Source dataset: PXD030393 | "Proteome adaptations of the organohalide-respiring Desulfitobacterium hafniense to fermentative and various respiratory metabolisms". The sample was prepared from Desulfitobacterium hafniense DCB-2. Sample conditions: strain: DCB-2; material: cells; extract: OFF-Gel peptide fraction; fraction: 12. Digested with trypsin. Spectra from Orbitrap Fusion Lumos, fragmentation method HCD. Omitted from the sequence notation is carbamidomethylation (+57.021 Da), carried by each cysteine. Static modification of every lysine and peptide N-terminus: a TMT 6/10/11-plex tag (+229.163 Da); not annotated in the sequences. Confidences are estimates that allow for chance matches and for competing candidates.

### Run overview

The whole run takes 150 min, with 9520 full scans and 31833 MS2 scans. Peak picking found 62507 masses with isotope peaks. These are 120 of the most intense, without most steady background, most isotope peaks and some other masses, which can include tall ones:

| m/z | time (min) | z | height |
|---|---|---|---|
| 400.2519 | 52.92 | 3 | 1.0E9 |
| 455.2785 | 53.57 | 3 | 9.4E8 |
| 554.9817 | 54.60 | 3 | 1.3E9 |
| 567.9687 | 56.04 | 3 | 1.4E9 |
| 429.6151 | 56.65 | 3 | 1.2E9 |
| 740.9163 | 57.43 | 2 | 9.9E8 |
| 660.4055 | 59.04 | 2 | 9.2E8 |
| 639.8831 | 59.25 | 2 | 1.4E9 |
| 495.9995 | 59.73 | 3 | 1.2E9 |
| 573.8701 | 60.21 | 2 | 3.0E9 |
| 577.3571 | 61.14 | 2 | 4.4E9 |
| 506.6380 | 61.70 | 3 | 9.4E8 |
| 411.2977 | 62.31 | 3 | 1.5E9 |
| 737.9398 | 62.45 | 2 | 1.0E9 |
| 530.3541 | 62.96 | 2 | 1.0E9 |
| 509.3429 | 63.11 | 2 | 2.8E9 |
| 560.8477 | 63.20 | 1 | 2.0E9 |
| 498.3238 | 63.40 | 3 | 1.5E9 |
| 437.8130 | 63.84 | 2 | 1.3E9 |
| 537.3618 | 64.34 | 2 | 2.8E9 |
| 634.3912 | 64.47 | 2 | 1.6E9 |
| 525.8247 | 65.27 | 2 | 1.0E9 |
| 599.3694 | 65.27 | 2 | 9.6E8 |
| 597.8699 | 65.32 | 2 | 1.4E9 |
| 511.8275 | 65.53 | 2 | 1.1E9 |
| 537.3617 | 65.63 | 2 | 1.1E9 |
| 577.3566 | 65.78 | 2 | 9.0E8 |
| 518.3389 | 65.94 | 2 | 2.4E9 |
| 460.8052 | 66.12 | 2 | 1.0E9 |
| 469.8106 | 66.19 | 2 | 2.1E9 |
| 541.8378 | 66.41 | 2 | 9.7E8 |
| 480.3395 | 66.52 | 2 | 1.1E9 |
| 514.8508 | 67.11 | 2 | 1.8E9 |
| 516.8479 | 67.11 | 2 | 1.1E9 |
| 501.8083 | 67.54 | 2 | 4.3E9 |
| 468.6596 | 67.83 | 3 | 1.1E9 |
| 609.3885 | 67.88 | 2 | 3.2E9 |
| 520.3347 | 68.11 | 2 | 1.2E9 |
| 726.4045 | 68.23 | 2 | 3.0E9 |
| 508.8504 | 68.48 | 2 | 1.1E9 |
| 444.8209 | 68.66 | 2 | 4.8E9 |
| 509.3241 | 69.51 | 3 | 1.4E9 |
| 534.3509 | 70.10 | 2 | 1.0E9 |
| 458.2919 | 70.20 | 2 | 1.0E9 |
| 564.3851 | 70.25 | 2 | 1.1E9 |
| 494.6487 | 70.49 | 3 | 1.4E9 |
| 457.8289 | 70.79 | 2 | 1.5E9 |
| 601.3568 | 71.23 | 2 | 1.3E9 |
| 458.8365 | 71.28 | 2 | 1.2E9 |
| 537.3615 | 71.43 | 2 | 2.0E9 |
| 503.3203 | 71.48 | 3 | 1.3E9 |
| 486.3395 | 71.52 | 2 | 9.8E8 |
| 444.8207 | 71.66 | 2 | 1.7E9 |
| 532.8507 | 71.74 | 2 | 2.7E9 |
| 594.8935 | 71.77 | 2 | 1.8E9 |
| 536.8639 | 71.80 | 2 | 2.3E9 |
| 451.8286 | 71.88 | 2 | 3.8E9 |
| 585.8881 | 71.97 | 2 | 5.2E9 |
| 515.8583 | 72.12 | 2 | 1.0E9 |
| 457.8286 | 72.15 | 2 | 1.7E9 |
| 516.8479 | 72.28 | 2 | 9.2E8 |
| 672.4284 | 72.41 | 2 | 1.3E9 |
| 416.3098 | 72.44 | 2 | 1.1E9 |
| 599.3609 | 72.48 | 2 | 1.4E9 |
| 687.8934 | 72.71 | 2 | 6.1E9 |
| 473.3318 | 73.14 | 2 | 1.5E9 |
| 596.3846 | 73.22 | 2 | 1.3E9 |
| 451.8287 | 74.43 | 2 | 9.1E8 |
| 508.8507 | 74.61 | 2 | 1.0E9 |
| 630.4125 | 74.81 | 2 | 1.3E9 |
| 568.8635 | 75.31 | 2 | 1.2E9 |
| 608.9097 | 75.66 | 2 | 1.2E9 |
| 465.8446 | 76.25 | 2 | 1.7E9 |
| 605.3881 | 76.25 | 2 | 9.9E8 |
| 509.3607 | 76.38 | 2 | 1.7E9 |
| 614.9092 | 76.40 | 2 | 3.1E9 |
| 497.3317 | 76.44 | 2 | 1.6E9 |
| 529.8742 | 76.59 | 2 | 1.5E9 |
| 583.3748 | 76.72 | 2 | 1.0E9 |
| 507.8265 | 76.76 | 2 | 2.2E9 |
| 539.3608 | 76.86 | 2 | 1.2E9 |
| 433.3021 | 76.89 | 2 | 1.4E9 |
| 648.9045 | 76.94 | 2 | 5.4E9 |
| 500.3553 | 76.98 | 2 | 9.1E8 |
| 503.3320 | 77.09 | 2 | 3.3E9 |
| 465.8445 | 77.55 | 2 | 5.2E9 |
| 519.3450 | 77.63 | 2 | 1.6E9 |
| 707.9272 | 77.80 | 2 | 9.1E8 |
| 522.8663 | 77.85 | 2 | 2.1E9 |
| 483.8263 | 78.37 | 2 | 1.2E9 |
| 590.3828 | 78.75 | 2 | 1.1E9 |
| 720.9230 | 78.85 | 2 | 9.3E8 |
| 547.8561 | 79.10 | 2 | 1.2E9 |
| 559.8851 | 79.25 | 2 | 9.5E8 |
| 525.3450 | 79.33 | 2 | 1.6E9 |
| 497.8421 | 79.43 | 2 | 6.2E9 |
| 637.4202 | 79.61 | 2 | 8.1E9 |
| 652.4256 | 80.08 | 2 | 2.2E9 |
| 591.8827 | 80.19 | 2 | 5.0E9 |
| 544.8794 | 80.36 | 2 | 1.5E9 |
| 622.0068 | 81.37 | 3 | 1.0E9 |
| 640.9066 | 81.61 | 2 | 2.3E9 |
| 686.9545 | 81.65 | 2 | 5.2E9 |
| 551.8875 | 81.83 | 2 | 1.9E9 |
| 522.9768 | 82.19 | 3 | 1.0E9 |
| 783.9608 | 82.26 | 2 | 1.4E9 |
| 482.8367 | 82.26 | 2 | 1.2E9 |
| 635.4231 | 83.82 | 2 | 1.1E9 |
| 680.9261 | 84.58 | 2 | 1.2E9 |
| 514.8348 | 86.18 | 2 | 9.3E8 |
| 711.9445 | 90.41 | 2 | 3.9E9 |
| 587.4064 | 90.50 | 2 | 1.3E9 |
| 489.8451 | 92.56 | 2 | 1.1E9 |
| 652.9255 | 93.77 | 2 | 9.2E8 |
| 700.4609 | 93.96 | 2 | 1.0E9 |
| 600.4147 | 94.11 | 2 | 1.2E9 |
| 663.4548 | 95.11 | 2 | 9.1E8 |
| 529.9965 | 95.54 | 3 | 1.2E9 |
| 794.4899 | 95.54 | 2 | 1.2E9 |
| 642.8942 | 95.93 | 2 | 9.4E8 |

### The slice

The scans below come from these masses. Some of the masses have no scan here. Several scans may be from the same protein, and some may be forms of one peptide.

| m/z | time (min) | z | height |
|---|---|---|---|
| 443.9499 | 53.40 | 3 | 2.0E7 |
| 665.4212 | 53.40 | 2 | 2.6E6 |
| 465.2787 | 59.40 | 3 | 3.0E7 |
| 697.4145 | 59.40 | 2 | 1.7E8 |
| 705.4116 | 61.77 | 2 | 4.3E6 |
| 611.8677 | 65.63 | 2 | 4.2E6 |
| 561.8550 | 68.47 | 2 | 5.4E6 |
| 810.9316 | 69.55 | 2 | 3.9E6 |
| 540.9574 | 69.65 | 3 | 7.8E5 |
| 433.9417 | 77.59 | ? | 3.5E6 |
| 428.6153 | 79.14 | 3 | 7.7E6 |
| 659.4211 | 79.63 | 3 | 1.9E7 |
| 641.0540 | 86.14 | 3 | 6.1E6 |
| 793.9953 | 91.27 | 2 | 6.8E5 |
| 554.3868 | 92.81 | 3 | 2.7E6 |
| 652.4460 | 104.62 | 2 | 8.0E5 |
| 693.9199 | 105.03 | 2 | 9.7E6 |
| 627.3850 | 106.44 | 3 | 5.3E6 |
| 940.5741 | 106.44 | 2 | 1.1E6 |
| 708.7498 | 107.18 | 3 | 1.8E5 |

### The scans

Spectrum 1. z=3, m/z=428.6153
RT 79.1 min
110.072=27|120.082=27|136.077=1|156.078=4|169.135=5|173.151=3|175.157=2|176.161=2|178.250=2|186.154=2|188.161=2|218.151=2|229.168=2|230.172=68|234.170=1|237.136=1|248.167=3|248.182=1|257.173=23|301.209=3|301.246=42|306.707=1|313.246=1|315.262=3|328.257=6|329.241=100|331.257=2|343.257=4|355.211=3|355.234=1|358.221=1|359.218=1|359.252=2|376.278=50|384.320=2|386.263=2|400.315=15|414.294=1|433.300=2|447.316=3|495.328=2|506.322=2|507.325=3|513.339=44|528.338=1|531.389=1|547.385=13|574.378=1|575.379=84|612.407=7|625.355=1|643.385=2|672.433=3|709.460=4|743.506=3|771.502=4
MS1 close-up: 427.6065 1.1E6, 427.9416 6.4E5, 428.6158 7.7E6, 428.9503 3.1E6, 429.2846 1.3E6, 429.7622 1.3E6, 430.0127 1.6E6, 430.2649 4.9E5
Possible sequences:
- VVFPVHK [95%]
Labelled peaks:
| m/z | ion |
|---|---|
| 376.28 | y1 |
| 513.34 | y2 |
| 257.17 | y2++ |
| 612.41 | y3 |
| 306.71 | y3++ |
| 709.46 | y4 |
| 355.23 | y4++ |
| 329.24 | b1 |
| 575.38 | b3 |
| 672.43 | b4 |
| 771.50 | b5 |
| 359.25 | y1-NH3 |
| 495.33 | y2-H2O |
| 301.25 | a1 |
| 400.32 | a2 |
| 547.39 | a3 |
| 743.51 | a5 |
| 237.14 | internal-VH |
| 110.07 | Imm-H |
| 120.08 | Imm-F |
| 230.17 | tag ion |

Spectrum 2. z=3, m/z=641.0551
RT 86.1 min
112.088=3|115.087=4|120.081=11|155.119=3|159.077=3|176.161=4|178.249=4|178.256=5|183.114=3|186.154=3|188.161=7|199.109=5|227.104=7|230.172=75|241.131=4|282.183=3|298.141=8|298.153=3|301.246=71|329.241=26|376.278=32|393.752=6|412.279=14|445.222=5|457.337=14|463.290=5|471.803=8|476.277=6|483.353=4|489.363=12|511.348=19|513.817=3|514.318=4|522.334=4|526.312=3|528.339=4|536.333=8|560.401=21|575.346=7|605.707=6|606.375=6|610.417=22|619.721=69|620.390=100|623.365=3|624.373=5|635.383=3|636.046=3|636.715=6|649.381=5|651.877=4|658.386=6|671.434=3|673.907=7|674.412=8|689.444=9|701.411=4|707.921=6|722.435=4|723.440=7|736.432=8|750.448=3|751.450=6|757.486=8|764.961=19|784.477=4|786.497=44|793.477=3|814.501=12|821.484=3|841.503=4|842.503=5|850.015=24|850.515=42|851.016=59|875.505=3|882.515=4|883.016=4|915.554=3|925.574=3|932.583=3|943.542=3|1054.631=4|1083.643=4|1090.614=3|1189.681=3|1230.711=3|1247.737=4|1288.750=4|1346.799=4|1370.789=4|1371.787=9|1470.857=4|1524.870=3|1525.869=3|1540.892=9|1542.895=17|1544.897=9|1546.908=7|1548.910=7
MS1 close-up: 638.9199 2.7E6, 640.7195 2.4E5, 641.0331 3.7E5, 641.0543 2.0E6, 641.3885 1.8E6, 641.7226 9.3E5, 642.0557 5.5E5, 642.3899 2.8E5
Possible sequences:
- VM[Oxidation]VVFGTRPEAIK [99%]
Labelled peaks:
| m/z | ion |
|---|---|
| 376.28 | y1 |
| 489.36 | y2 |
| 560.40 | y3 |
| 689.44 | y4 |
| 786.50 | y5 |
| 393.75 | y5++ |
| 471.80 | y6++ |
| 1247.74 | y9 |
| 624.37 | y9++ |
| 1346.80 | y10 |
| 673.91 | y10++ |
| 723.44 | y11++ |
| 329.24 | b1 |
| 476.28 | b2 |
| 575.35 | b3 |
| 674.41 | b4 |
| 821.48 | b5 |
| 671.43 | y4-H2O |
| 925.57 | y6-NH3 |
| 463.29 | y6-NH3++ |
| 513.82 | y7-NH3++ |
| 1083.64 | y8-NH3 |
| 1230.71 | y9-NH3 |
| 412.28 | b2-CH4SO |
| 511.35 | b3-CH4SO |
| 610.42 | b4-CH4SO |
| 757.49 | b5-CH4SO |
| 915.55 | b7-CH4SO |
| 301.25 | a1 |
| 619.72 | parent-CH4SO+++ |
| 635.38 | parent-NH3+++ |
| 298.14 | internal-PEA |
| 112.09 | Imm-R-NH3 |
| 120.08 | Imm-F |
| 230.17 | tag ion |

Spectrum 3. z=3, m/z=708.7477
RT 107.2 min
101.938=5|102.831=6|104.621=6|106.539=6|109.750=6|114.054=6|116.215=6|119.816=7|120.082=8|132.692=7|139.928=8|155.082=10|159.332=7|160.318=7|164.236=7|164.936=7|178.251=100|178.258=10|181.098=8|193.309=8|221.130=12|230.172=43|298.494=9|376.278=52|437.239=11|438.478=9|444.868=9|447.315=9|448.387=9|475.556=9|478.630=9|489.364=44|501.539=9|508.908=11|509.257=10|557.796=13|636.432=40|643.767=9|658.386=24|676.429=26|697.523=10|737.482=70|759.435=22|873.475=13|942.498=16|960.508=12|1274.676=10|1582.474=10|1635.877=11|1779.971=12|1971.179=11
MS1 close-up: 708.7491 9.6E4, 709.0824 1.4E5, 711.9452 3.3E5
Possible sequences:
- PM[Oxidation]LATGGSATAAITFLK [85%]
- P[Oxidation]MLATGGSATAAITFLK [10%]
Labelled peaks for the leading candidate:
| m/z | ion |
|---|---|
| 376.28 | y1 |
| 489.36 | y2 |
| 636.43 | y3 |
| 737.48 | y4 |
| 658.39 | b4 |
| 759.44 | b5 |
| 873.48 | b7 |
| 960.51 | b8 |
| 1274.68 | b12 |
| 1635.88 | b15 |
| 942.50 | b8-H2O |
| 120.08 | Imm-F |
| 230.17 | tag ion |

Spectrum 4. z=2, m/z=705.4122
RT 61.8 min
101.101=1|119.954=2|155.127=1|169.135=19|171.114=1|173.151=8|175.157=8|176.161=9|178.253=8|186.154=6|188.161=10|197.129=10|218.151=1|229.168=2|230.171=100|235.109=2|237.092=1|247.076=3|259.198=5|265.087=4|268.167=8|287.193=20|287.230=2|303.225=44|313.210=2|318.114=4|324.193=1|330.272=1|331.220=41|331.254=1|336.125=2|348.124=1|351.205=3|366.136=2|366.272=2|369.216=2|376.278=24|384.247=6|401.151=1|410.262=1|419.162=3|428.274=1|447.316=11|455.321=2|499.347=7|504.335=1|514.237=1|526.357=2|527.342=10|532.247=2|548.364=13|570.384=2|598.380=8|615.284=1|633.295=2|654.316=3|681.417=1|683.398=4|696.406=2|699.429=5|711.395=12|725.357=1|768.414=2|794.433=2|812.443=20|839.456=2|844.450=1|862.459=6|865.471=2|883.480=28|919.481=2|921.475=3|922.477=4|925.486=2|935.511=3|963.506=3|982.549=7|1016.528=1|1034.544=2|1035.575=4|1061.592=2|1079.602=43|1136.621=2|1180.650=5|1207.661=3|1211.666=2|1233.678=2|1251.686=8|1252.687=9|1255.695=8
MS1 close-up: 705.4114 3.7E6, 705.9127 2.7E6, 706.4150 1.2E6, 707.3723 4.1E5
Possible sequences:
- TPVATM[Dioxidation]TAK [90%]
Labelled peaks:
| m/z | ion |
|---|---|
| 376.28 | y1 |
| 447.32 | y2 |
| 548.36 | y3 |
| 711.40 | y4 |
| 812.44 | y5 |
| 883.48 | y6 |
| 982.55 | y7 |
| 1079.60 | y8 |
| 331.22 | b1 |
| 428.27 | b2 |
| 527.34 | b3 |
| 598.38 | b4 |
| 699.43 | b5 |
| 862.46 | b6 |
| 963.51 | b7 |
| 1034.54 | b8 |
| 794.43 | y5-H2O |
| 865.47 | y6-H2O |
| 1061.59 | y8-H2O |
| 410.26 | b2-H2O |
| 681.42 | b5-H2O |
| 844.45 | b6-H2O |
| 1016.53 | b8-H2O |
| 303.23 | a1 |
| 499.35 | a3 |
| 570.38 | a4 |
| 935.51 | a7 |
| 696.41 | parent-H2O++ |
| 169.14 | internal-PV-CO |
| 171.11 | internal-VA |
| 197.13 | internal-PV |
| 237.09 | internal-TM[Dioxidation]-CO |
| 247.08 | internal-TM[Dioxidation]-H2O |
| 265.09 | internal-TM[Dioxidation] |
| 268.17 | internal-PVA |
| 318.11 | internal-ATM[Dioxidation]-H2O |
| 336.13 | internal-ATM[Dioxidation] |
| 348.12 | internal-TM[Dioxidation]T-H2O |
| 366.14 | internal-TM[Dioxidation]T |
| 369.22 | internal-PVAT |
| 532.25 | internal-PVATM[Dioxidation] |
| 633.30 | internal-PVATM[Dioxidation]T |
| 230.17 | tag ion |

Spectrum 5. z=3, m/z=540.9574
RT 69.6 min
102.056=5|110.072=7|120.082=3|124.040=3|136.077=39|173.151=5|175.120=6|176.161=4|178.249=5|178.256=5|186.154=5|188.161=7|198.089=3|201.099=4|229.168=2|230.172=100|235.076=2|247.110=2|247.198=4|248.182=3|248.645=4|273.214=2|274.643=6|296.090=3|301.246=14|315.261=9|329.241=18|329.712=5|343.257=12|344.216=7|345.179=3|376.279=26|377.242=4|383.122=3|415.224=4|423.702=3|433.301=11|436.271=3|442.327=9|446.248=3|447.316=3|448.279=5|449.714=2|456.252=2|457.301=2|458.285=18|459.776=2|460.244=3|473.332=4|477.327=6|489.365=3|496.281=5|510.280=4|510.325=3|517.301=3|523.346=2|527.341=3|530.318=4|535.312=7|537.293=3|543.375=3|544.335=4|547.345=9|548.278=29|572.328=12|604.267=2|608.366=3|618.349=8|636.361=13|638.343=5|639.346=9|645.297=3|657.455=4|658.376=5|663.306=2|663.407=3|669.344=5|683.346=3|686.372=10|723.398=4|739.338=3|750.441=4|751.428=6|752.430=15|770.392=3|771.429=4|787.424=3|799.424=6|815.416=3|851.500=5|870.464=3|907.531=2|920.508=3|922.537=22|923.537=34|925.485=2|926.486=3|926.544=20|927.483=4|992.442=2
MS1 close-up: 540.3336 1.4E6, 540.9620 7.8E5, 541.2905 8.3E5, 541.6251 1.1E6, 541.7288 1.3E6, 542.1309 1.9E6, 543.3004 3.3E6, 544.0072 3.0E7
Possible sequences:
- FASTYAGM[Oxidation]NGK [99%]
Labelled peaks:
| m/z | ion |
|---|---|
| 376.28 | y1 |
| 433.30 | y2 |
| 547.35 | y3 |
| 377.24 | b1 |
| 448.28 | b2 |
| 535.31 | b3 |
| 636.36 | b4 |
| 799.42 | b5 |
| 870.46 | b6 |
| 927.48 | b7 |
| 530.32 | y3-NH3 |
| 517.30 | b3-H2O |
| 618.35 | b4-H2O |
| 608.37 | a4 |
| 771.43 | a5 |
| 120.08 | Imm-F |
| 136.08 | Imm-Y |
| 230.17 | tag ion |

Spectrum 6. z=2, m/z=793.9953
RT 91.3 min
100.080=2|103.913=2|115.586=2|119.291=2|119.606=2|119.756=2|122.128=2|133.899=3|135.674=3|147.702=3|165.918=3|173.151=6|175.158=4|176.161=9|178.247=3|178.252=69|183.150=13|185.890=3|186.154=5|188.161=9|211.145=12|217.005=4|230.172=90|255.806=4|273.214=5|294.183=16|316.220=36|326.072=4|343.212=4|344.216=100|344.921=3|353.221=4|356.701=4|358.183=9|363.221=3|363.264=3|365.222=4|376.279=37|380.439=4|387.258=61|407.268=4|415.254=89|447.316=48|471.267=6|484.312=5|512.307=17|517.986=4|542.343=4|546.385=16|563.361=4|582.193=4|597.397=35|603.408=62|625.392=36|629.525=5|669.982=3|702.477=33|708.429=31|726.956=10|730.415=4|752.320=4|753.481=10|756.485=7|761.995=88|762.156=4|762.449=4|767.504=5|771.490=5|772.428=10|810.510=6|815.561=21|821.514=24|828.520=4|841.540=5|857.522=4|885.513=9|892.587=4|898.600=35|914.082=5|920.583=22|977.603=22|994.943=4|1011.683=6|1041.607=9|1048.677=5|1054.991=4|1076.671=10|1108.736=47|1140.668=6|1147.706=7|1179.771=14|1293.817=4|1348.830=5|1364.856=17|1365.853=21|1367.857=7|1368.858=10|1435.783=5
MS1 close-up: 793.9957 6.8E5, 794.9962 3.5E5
Possible sequences:
- NAPIM[Oxidation]LVGVAK [99%]
Labelled peaks:
| m/z | ion |
|---|---|
| 376.28 | y1 |
| 447.32 | y2 |
| 546.39 | y3 |
| 603.41 | y4 |
| 702.48 | y5 |
| 815.56 | y6 |
| 344.22 | b1 |
| 415.25 | b2 |
| 512.31 | b3 |
| 625.39 | b4 |
| 772.43 | b5 |
| 885.51 | b6 |
| 1041.61 | b8 |
| 1140.67 | b9 |
| 898.60 | y7-CH4SO |
| 1011.68 | y8-CH4SO |
| 1108.74 | y9-CH4SO |
| 1179.77 | y10-CH4SO |
| 708.43 | b5-CH4SO |
| 821.51 | b6-CH4SO |
| 920.58 | b7-CH4SO |
| 977.60 | b8-CH4SO |
| 1076.67 | b9-CH4SO |
| 1147.71 | b10-CH4SO |
| 316.22 | a1 |
| 387.26 | a2 |
| 484.31 | a3 |
| 597.40 | a4 |
| 857.52 | a6 |
| 762.00 | parent-CH4SO++ |
| 183.15 | internal-PI-CO |
| 211.15 | internal-PI |
| 358.18 | internal-PIM[Oxidation] |
| 471.27 | internal-PIM[Oxidation]L |
| 230.17 | tag ion |

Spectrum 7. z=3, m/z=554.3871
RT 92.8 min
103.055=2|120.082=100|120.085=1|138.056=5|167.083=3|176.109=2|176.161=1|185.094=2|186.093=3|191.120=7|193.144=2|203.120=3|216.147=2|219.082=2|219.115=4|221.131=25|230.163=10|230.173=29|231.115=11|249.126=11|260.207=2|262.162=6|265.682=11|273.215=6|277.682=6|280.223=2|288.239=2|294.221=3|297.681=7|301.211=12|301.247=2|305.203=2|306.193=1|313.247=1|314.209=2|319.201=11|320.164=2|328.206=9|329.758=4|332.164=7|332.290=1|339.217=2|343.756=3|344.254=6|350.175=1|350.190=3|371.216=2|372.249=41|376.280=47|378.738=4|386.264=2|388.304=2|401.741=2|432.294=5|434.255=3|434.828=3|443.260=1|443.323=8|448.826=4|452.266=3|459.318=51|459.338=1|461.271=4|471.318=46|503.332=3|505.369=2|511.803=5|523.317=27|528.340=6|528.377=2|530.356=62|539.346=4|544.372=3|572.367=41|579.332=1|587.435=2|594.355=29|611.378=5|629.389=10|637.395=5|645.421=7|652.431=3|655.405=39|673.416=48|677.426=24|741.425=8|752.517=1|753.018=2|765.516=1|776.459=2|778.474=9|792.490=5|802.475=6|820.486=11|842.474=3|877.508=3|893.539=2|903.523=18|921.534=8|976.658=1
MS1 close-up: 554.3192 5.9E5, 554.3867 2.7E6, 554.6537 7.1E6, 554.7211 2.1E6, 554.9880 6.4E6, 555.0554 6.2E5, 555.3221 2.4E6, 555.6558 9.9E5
Possible sequences:
- KVPLIIYK [90%]
Labelled peaks:
| m/z | ion |
|---|---|
| 376.28 | y1 |
| 539.35 | y2 |
| 652.43 | y3 |
| 765.52 | y4 |
| 587.44 | b1 |
| 294.22 | b1++ |
| 343.76 | b2++ |
| 448.83 | b4++ |
| 505.37 | b5++ |
| 230.17 | tag ion |

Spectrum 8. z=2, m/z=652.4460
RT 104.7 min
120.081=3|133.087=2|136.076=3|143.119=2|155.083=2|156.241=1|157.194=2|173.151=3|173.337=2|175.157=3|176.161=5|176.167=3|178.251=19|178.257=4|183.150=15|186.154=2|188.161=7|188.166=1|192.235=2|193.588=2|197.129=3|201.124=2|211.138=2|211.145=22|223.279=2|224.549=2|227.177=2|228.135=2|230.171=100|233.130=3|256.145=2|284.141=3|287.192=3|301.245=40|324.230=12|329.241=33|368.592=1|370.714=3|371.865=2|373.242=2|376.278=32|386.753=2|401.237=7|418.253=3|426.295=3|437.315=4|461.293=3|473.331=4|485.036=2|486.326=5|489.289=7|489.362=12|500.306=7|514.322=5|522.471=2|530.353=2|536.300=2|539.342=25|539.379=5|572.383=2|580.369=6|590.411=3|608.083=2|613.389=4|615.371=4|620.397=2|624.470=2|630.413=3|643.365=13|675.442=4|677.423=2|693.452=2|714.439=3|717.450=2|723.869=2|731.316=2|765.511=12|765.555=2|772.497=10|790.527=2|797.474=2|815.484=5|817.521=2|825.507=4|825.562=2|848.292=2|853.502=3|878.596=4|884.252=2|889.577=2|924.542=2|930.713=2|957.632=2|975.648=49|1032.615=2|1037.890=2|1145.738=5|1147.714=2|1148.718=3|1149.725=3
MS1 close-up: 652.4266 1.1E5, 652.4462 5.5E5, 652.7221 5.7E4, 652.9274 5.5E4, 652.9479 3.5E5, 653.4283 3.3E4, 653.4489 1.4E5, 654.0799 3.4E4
Against scan 7, this peptide measures about 357.26 Da lighter. The peaks in common include that scan's y1, y2 and y4.
Possible sequences:
- VPLIIYK [90%]
Labelled peaks:
| m/z | ion |
|---|---|
| 376.28 | y1 |
| 539.34 | y2 |
| 765.51 | y4 |
| 878.60 | y5 |
| 975.65 | y6 |
| 329.24 | b1 |
| 426.30 | b2 |
| 539.38 | b3 |
| 765.56 | b5 |
| 301.25 | a1 |
| 324.23 | internal-PLI |
| 437.32 | internal-PLII |
| 136.08 | Imm-Y |
| 230.17 | tag ion |
Probable co-eluting peptide: TSAPGPIAPYPWIK, 3+, precursor 652.72. Ions: b2 418.25, b3 489.29, y2 489.36, b5 643.37, y3 675.44, y4 772.50, b7 853.50, b8 924.54, y6 1032.62

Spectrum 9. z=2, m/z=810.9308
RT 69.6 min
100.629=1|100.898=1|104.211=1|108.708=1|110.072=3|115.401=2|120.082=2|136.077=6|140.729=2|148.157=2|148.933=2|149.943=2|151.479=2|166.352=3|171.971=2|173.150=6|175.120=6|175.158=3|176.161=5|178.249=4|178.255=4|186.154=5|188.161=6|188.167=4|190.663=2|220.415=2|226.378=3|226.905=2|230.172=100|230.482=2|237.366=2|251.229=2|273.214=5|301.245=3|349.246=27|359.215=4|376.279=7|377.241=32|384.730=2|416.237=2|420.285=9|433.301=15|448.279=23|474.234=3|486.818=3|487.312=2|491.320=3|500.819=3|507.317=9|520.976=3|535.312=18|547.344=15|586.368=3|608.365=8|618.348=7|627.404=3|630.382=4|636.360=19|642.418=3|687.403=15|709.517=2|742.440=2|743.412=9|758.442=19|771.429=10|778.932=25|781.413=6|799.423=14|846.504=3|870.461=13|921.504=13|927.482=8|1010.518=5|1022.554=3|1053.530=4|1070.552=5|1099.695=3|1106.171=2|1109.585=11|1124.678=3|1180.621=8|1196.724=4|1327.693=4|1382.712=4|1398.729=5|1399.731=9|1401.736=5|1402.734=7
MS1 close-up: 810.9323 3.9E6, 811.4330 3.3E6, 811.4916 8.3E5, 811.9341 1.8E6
Same neutral mass as scan 5, at another charge and at about the same time. Recurring here: that scan's b3, b4, b5, b6, b7, y1, y2 and y3.
Possible sequences:
- FASTYAGM[Oxidation]NGK [99%]
Labelled peaks:
| m/z | ion |
|---|---|
| 376.28 | y1 |
| 433.30 | y2 |
| 547.34 | y3 |
| 377.24 | b1 |
| 448.28 | b2 |
| 535.31 | b3 |
| 636.36 | b4 |
| 799.42 | b5 |
| 870.46 | b6 |
| 927.48 | b7 |
| 630.38 | y4-CH4SO |
| 687.40 | y5-CH4SO |
| 758.44 | y6-CH4SO |
| 921.50 | y7-CH4SO |
| 1022.55 | y8-CH4SO |
| 1109.59 | y9-CH4SO |
| 1180.62 | y10-CH4SO |
| 618.35 | b4-H2O |
| 781.41 | b5-H2O |
| 1010.52 | b8-CH4SO |
| 349.25 | a1 |
| 420.29 | a2 |
| 507.32 | a3 |
| 608.37 | a4 |
| 771.43 | a5 |
| 778.93 | parent-CH4SO++ |
| 120.08 | Imm-F |
| 136.08 | Imm-Y |
| 230.17 | tag ion |

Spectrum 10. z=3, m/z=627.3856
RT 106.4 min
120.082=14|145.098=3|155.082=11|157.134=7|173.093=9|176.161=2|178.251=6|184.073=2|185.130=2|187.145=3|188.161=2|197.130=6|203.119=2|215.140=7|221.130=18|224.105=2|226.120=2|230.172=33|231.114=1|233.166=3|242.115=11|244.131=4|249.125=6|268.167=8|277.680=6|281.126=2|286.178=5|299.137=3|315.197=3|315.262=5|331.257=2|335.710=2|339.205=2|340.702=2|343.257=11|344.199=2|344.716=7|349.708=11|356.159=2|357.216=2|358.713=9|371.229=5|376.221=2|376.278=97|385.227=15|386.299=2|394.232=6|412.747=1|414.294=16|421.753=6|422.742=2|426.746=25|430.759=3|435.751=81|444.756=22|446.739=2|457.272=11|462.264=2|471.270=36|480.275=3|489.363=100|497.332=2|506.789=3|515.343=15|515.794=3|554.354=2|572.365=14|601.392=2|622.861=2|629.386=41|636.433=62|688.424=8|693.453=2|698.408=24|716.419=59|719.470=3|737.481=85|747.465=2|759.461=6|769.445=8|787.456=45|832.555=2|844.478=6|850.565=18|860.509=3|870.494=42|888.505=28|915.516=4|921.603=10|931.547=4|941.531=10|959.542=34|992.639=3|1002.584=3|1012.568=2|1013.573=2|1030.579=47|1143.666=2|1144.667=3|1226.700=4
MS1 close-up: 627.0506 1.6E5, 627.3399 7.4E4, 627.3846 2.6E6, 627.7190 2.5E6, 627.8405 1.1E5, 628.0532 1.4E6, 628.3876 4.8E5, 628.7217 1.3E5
Against scan 3, the neutral mass is about 244.09 Da lighter. The peaks in common include scan 3's y1, y2, y3 and y4. Moved by the same mass: scan 3's b4 to 414.29 (b2 here), b5 to 515.34 (b3 here), b7 to 629.39 (b5 here), b8 to 716.42 (b6 here), b12 to 1030.58 (b10 here).
Possible sequences:
- LATGGSATAAITFLK [99%]
Labelled peaks:
| m/z | ion |
|---|---|
| 376.28 | y1 |
| 489.36 | y2 |
| 636.43 | y3 |
| 737.48 | y4 |
| 850.57 | y5 |
| 921.60 | y6 |
| 992.64 | y7 |
| 769.45 | y14++ |
| 343.26 | b1 |
| 414.29 | b2 |
| 515.34 | b3 |
| 572.37 | b4 |
| 629.39 | b5 |
| 716.42 | b6 |
| 787.46 | b7 |
| 888.51 | b8 |
| 959.54 | b9 |
| 1030.58 | b10 |
| 1143.67 | b11 |
| 719.47 | y4-H2O |
| 832.56 | y5-H2O |
| 497.33 | b3-H2O |
| 554.35 | b4-H2O |
| 698.41 | b6-H2O |
| 870.49 | b8-H2O |
| 941.53 | b9-H2O |
| 1012.57 | b10-H2O |
| 1226.70 | b12-H2O |
| 315.26 | a1 |
| 386.30 | a2 |
| 601.39 | a5 |
| 688.42 | a6 |
| 759.46 | a7 |
| 860.51 | a8 |
| 931.55 | a9 |
| 1002.58 | a10 |
| 145.10 | internal-AT-CO |
| 155.08 | internal-AT-H2O |
| 157.13 | internal-AI-CO |
| 173.09 | internal-AT |
| 185.13 | internal-AI |
| 187.15 | internal-IT-CO |
| 197.13 | internal-IT-H2O |
| 215.14 | internal-IT |
| 221.13 | internal-TF-CO |
| 226.12 | internal-ATA-H2O |
| 231.11 | internal-TF-H2O |
| 244.13 | internal-ATA |
| 249.13 | internal-TF |
| 268.17 | internal-AIT-H2O |
| 286.18 | internal-AIT |
| 357.22 | internal-TAAI |
| 120.08 | Imm-F |
| 230.17 | tag ion |
| 1013.57 | b10-H2O isotope |
| 1144.67 | b11 isotope |

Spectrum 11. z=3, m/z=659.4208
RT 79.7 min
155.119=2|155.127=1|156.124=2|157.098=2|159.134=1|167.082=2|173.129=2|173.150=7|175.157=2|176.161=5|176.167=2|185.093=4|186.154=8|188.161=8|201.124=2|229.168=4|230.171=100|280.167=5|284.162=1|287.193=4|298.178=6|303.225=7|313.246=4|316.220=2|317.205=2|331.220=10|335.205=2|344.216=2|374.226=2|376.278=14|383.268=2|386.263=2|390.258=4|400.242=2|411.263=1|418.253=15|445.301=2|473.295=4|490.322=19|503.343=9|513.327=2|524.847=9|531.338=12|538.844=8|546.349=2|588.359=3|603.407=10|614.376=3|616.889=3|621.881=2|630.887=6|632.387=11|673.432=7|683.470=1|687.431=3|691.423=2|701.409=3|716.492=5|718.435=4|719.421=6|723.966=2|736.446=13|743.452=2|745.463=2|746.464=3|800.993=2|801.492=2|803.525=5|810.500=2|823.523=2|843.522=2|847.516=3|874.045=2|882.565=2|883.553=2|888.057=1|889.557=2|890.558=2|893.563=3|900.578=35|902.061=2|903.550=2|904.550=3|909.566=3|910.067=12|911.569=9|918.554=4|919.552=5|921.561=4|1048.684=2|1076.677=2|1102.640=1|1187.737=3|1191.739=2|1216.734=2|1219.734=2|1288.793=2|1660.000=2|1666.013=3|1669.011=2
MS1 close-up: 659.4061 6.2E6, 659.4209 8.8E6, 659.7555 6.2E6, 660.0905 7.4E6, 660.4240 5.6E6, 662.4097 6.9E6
Possible sequences:
- TSLTSKPSLINK [99%]
Labelled peaks:
| m/z | ion |
|---|---|
| 376.28 | y1 |
| 490.32 | y2 |
| 603.41 | y3 |
| 716.49 | y4 |
| 803.53 | y5 |
| 900.58 | y6 |
| 823.52 | y11++ |
| 331.22 | b1 |
| 418.25 | b2 |
| 531.34 | b3 |
| 632.39 | b4 |
| 719.42 | b5 |
| 1076.68 | b6 |
| 538.84 | b6++ |
| 630.89 | b8++ |
| 687.43 | b9++ |
| 800.99 | b11++ |
| 473.30 | y2-NH3 |
| 882.57 | y6-H2O |
| 883.55 | y6-NH3 |
| 400.24 | b2-H2O |
| 513.33 | b3-H2O |
| 614.38 | b4-H2O |
| 701.41 | b5-H2O |
| 621.88 | b8-H2O++ |
| 303.23 | a1 |
| 390.26 | a2 |
| 503.34 | a3 |
| 691.42 | a5 |
| 1048.68 | a6 |
| 280.17 | internal-PSL-H2O |
| 298.18 | internal-PSL |
| 411.26 | internal-PSLI |
| 546.35 | internal-TSK |
| 230.17 | tag ion |
| 801.49 | b11++ isotope |

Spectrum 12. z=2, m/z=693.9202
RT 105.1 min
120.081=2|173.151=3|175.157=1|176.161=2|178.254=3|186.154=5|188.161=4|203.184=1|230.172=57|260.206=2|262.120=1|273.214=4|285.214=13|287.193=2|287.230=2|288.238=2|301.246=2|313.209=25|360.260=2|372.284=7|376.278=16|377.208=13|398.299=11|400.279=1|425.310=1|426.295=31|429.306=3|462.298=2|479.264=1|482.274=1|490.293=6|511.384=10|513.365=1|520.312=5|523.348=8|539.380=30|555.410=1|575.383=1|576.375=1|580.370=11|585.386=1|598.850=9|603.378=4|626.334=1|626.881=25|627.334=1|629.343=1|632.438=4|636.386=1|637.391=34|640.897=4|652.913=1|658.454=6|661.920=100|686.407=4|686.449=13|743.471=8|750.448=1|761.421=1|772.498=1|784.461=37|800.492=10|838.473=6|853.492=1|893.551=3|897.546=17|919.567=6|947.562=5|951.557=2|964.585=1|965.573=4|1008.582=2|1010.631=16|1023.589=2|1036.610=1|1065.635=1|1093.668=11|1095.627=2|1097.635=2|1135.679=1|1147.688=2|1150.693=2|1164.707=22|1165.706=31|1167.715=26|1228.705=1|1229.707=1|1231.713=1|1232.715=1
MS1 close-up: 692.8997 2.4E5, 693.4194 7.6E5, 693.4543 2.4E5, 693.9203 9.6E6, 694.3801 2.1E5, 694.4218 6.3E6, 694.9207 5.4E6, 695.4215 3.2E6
Possible sequences:
- M[Oxidation]LLFGGFK [99%]
Labelled peaks:
| m/z | ion |
|---|---|
| 376.28 | y1 |
| 523.35 | y2 |
| 580.37 | y3 |
| 637.39 | y4 |
| 784.46 | y5 |
| 897.55 | y6 |
| 1010.63 | y7 |
| 377.21 | b1 |
| 490.29 | b2 |
| 603.38 | b3 |
| 750.45 | b4 |
| 426.30 | b2-CH4SO |
| 539.38 | b3-CH4SO |
| 686.45 | b4-CH4SO |
| 743.47 | b5-CH4SO |
| 800.49 | b6-CH4SO |
| 947.56 | b7-CH4SO |
| 462.30 | a2 |
| 575.38 | a3 |
| 661.92 | parent-CH4SO++ |
| 262.12 | internal-FGG |
| 120.08 | Imm-F |
| 230.17 | tag ion |

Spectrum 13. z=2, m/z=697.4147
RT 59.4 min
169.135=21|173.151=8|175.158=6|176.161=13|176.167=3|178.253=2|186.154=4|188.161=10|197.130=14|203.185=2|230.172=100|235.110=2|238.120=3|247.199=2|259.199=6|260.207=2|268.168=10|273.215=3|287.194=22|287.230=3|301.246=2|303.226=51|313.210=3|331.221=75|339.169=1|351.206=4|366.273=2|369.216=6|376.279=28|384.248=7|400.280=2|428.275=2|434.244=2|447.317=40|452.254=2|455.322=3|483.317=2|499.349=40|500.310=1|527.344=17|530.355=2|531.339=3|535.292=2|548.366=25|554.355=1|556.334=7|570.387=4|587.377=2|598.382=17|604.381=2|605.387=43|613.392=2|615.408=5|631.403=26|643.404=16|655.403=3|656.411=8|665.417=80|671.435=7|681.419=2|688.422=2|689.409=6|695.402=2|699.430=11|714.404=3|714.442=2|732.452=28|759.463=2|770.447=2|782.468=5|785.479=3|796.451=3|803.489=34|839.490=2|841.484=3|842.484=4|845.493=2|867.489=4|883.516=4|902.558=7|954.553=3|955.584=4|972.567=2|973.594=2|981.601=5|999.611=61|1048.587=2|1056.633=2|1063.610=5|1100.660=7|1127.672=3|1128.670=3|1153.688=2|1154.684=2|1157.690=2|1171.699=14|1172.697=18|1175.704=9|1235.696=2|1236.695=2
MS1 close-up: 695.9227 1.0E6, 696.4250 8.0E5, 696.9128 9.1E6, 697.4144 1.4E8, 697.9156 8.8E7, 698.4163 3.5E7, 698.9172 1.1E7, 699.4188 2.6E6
Against scan 4, the neutral mass is about 15.99 Da lighter. Shared peaks include scan 4's b1, b2, b3, b4, b5, y1, y2 and y3. Moved by the same mass: that scan's y4 to 695.40, y5 to 796.45, y6 to 867.49, y8 to 1063.61.
Possible sequences:
- TPVATM[Oxidation]TAK [99%]
Labelled peaks:
| m/z | ion |
|---|---|
| 376.28 | y1 |
| 447.32 | y2 |
| 548.37 | y3 |
| 695.40 | y4 |
| 796.45 | y5 |
| 867.49 | y6 |
| 434.24 | y6++ |
| 1063.61 | y8 |
| 331.22 | b1 |
| 428.28 | b2 |
| 527.34 | b3 |
| 598.38 | b4 |
| 699.43 | b5 |
| 530.36 | y3-H2O |
| 531.34 | y3-NH3 |
| 631.40 | y4-CH4SO |
| 732.45 | y5-CH4SO |
| 803.49 | y6-CH4SO |
| 902.56 | y7-CH4SO |
| 999.61 | y8-CH4SO |
| 681.42 | b5-H2O |
| 782.47 | b6-CH4SO |
| 883.52 | b7-CH4SO |
| 954.55 | b8-CH4SO |
| 303.23 | a1 |
| 400.28 | a2 |
| 499.35 | a3 |
| 570.39 | a4 |
| 671.44 | a5 |
| 665.42 | parent-CH4SO++ |
| 268.17 | internal-PVA |
| 369.22 | internal-PVAT |
| 230.17 | tag ion |

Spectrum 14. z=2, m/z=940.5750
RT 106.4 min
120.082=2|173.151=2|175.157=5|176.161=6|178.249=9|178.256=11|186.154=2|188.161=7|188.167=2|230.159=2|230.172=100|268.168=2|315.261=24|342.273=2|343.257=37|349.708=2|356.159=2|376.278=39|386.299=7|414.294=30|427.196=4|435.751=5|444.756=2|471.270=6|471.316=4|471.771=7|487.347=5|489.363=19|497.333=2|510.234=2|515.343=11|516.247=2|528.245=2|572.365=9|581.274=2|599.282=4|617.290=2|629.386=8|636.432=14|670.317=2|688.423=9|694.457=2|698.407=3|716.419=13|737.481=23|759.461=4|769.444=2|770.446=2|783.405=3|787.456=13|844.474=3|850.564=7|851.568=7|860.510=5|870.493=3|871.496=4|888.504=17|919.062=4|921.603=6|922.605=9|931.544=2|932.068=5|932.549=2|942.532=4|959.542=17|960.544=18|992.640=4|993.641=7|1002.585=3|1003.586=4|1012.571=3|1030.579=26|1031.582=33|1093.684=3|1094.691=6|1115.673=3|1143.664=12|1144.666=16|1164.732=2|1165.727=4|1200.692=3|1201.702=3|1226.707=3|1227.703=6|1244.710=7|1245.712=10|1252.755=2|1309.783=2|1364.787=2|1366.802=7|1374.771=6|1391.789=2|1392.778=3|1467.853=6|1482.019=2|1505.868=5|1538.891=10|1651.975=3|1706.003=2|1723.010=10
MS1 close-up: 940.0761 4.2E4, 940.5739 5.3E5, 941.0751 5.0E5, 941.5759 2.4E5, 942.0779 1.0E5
Same neutral mass as scan 10, at another charge and at about the same time. Shared peaks include that scan's y1, y2, y3, y4, y5, y6, y7 and y14++.
Possible sequences:
- LATGGSATAAITFLK [99%]
Labelled peaks:
| m/z | ion |
|---|---|
| 376.28 | y1 |
| 489.36 | y2 |
| 636.43 | y3 |
| 737.48 | y4 |
| 850.56 | y5 |
| 921.60 | y6 |
| 992.64 | y7 |
| 1093.68 | y8 |
| 1164.73 | y9 |
| 769.44 | y14++ |
| 343.26 | b1 |
| 414.29 | b2 |
| 515.34 | b3 |
| 572.37 | b4 |
| 629.39 | b5 |
| 716.42 | b6 |
| 787.46 | b7 |
| 888.50 | b8 |
| 959.54 | b9 |
| 1030.58 | b10 |
| 1143.66 | b11 |
| 1244.71 | b12 |
| 1391.79 | b13 |
| 497.33 | b3-H2O |
| 698.41 | b6-H2O |
| 870.49 | b8-H2O |
| 1012.57 | b10-H2O |
| 1226.71 | b12-H2O |
| 315.26 | a1 |
| 386.30 | a2 |
| 487.35 | a3 |
| 688.42 | a6 |
| 759.46 | a7 |
| 860.51 | a8 |
| 931.54 | a9 |
| 1002.59 | a10 |
| 1115.67 | a11 |
| 932.07 | parent-NH3++ |
| 120.08 | Imm-F |
| 230.17 | tag ion |
| 851.57 | y5 isotope |
| 960.54 | b9 isotope |
| 1003.59 | a10 isotope |
| 1031.58 | b10 isotope |
| 1144.67 | b11 isotope |
| 1245.71 | b12 isotope |

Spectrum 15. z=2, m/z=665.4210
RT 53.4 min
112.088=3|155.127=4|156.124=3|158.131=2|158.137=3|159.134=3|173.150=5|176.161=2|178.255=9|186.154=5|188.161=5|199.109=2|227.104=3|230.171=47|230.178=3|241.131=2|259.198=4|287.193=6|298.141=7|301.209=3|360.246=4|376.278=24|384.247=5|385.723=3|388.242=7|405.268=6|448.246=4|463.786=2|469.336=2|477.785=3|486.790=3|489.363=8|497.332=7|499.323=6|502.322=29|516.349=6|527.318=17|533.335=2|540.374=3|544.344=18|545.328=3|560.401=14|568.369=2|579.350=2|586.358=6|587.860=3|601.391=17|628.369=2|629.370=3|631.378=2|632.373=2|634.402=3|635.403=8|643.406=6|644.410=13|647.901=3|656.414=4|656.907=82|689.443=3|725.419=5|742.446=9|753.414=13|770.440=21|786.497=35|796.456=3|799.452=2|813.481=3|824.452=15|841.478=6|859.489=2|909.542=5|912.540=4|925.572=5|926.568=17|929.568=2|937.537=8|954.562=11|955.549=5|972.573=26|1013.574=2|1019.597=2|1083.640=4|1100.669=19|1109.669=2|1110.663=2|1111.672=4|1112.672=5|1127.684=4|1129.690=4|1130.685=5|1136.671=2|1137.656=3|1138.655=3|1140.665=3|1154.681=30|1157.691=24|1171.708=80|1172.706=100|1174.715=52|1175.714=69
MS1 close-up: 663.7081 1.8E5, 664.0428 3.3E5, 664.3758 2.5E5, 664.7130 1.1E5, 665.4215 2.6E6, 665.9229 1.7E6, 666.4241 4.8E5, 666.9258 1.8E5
Against scan 2, the neutral mass is about 591.32 Da lighter. Recurring here: scan 2's y1, y2, y3, y4 and y5.
Possible sequences:
- GTRPEAIK [99%]
Labelled peaks:
| m/z | ion |
|---|---|
| 376.28 | y1 |
| 489.36 | y2 |
| 560.40 | y3 |
| 689.44 | y4 |
| 786.50 | y5 |
| 287.19 | b1 |
| 388.24 | b2 |
| 544.34 | b3 |
| 770.44 | b5 |
| 385.72 | b5++ |
| 841.48 | b6 |
| 954.56 | b7 |
| 477.79 | b7++ |
| 925.57 | y6-NH3 |
| 527.32 | b3-NH3 |
| 753.41 | b5-NH3 |
| 824.45 | b6-NH3 |
| 937.54 | b7-NH3 |
| 259.20 | a1 |
| 360.25 | a2 |
| 516.35 | a3 |
| 742.45 | a5 |
| 813.48 | a6 |
| 926.57 | a7 |
| 656.41 | parent-H2O++ |
| 656.91 | parent-NH3++ |
| 298.14 | internal-PEA |
| 112.09 | Imm-R-NH3 |
| 230.17 | tag ion |

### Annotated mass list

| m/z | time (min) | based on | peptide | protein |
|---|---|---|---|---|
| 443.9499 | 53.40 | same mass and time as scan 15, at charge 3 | GTRPEAIK | UDP-N-acetylglucosamine 2-epimerase (non-hydrolyzing) (B8FZ65) |
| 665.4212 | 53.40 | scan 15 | GTRPEAIK | UDP-N-acetylglucosamine 2-epimerase (non-hydrolyzing) (B8FZ65) |
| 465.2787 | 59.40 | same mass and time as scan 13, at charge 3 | TPVATM[Oxidation]TAK | upp |
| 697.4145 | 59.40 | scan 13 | TPVATM[Oxidation]TAK | upp |
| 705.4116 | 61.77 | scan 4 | TPVATM[Dioxidation]TAK | upp |
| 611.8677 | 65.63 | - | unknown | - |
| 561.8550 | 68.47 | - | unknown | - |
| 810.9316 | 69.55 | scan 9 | FASTYAGM[Oxidation]NGK | Inner-membrane translocator (B8FSS7) |
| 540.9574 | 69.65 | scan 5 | FASTYAGM[Oxidation]NGK | Inner-membrane translocator (B8FSS7) |
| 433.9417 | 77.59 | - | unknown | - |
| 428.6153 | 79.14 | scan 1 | VVFPVHK | UDP-N-acetylglucosamine 2-epimerase (non-hydrolyzing) (B8FZ65) |
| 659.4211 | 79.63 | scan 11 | TSLTSKPSLINK | Inner-membrane translocator (B8FSS7) |
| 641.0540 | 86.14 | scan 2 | VM[Oxidation]VVFGTRPEAIK | UDP-N-acetylglucosamine 2-epimerase (non-hydrolyzing) (B8FZ65) |
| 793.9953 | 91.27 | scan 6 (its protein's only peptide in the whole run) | NAPIM[Oxidation]LVGVAK | Prokaryotic membrane lipoprotein lipid attachment site profile (B8FR19) (rests on one peptide) |
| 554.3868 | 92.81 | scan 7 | KVPLIIYK | Sulfatase (B8G1H8) |
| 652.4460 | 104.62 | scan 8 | VPLIIYK | Sulfatase (B8G1H8) |
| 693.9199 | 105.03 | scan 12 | M[Oxidation]LLFGGFK | Inner-membrane translocator (B8FSS7) |
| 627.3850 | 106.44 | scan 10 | LATGGSATAAITFLK | upp |
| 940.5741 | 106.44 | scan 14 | LATGGSATAAITFLK | upp |
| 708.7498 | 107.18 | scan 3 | PM[Oxidation]LATGGSATAAITFLK (site uncertain) | upp |

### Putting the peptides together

- Scans 1, 2 and 15: 3 peptides of UDP-N-acetylglucosamine 2-epimerase (non-hydrolyzing) (Dhaf_4822, B8FZ65). These scans cover residues 6-18 and 240-246 of its 374 residues.
- Scans 3, 4, 10, 13 and 14: 3 peptides of Uracil phosphoribosyltransferase (upp, B8FZ68). These scans cover residues 57-65 and 132-148 of its 209 residues.
- Scans 5, 9, 11 and 12: 3 peptides of Inner-membrane translocator (Dhaf_2257, B8FSS7). These scans cover residues 5-16, 58-65 and 239-249 of its 409 residues.
- Scans 7 and 8: 2 peptides of Sulfatase (Dhaf_3211, B8G1H8). These scans cover residues 517-524 of its 612 residues.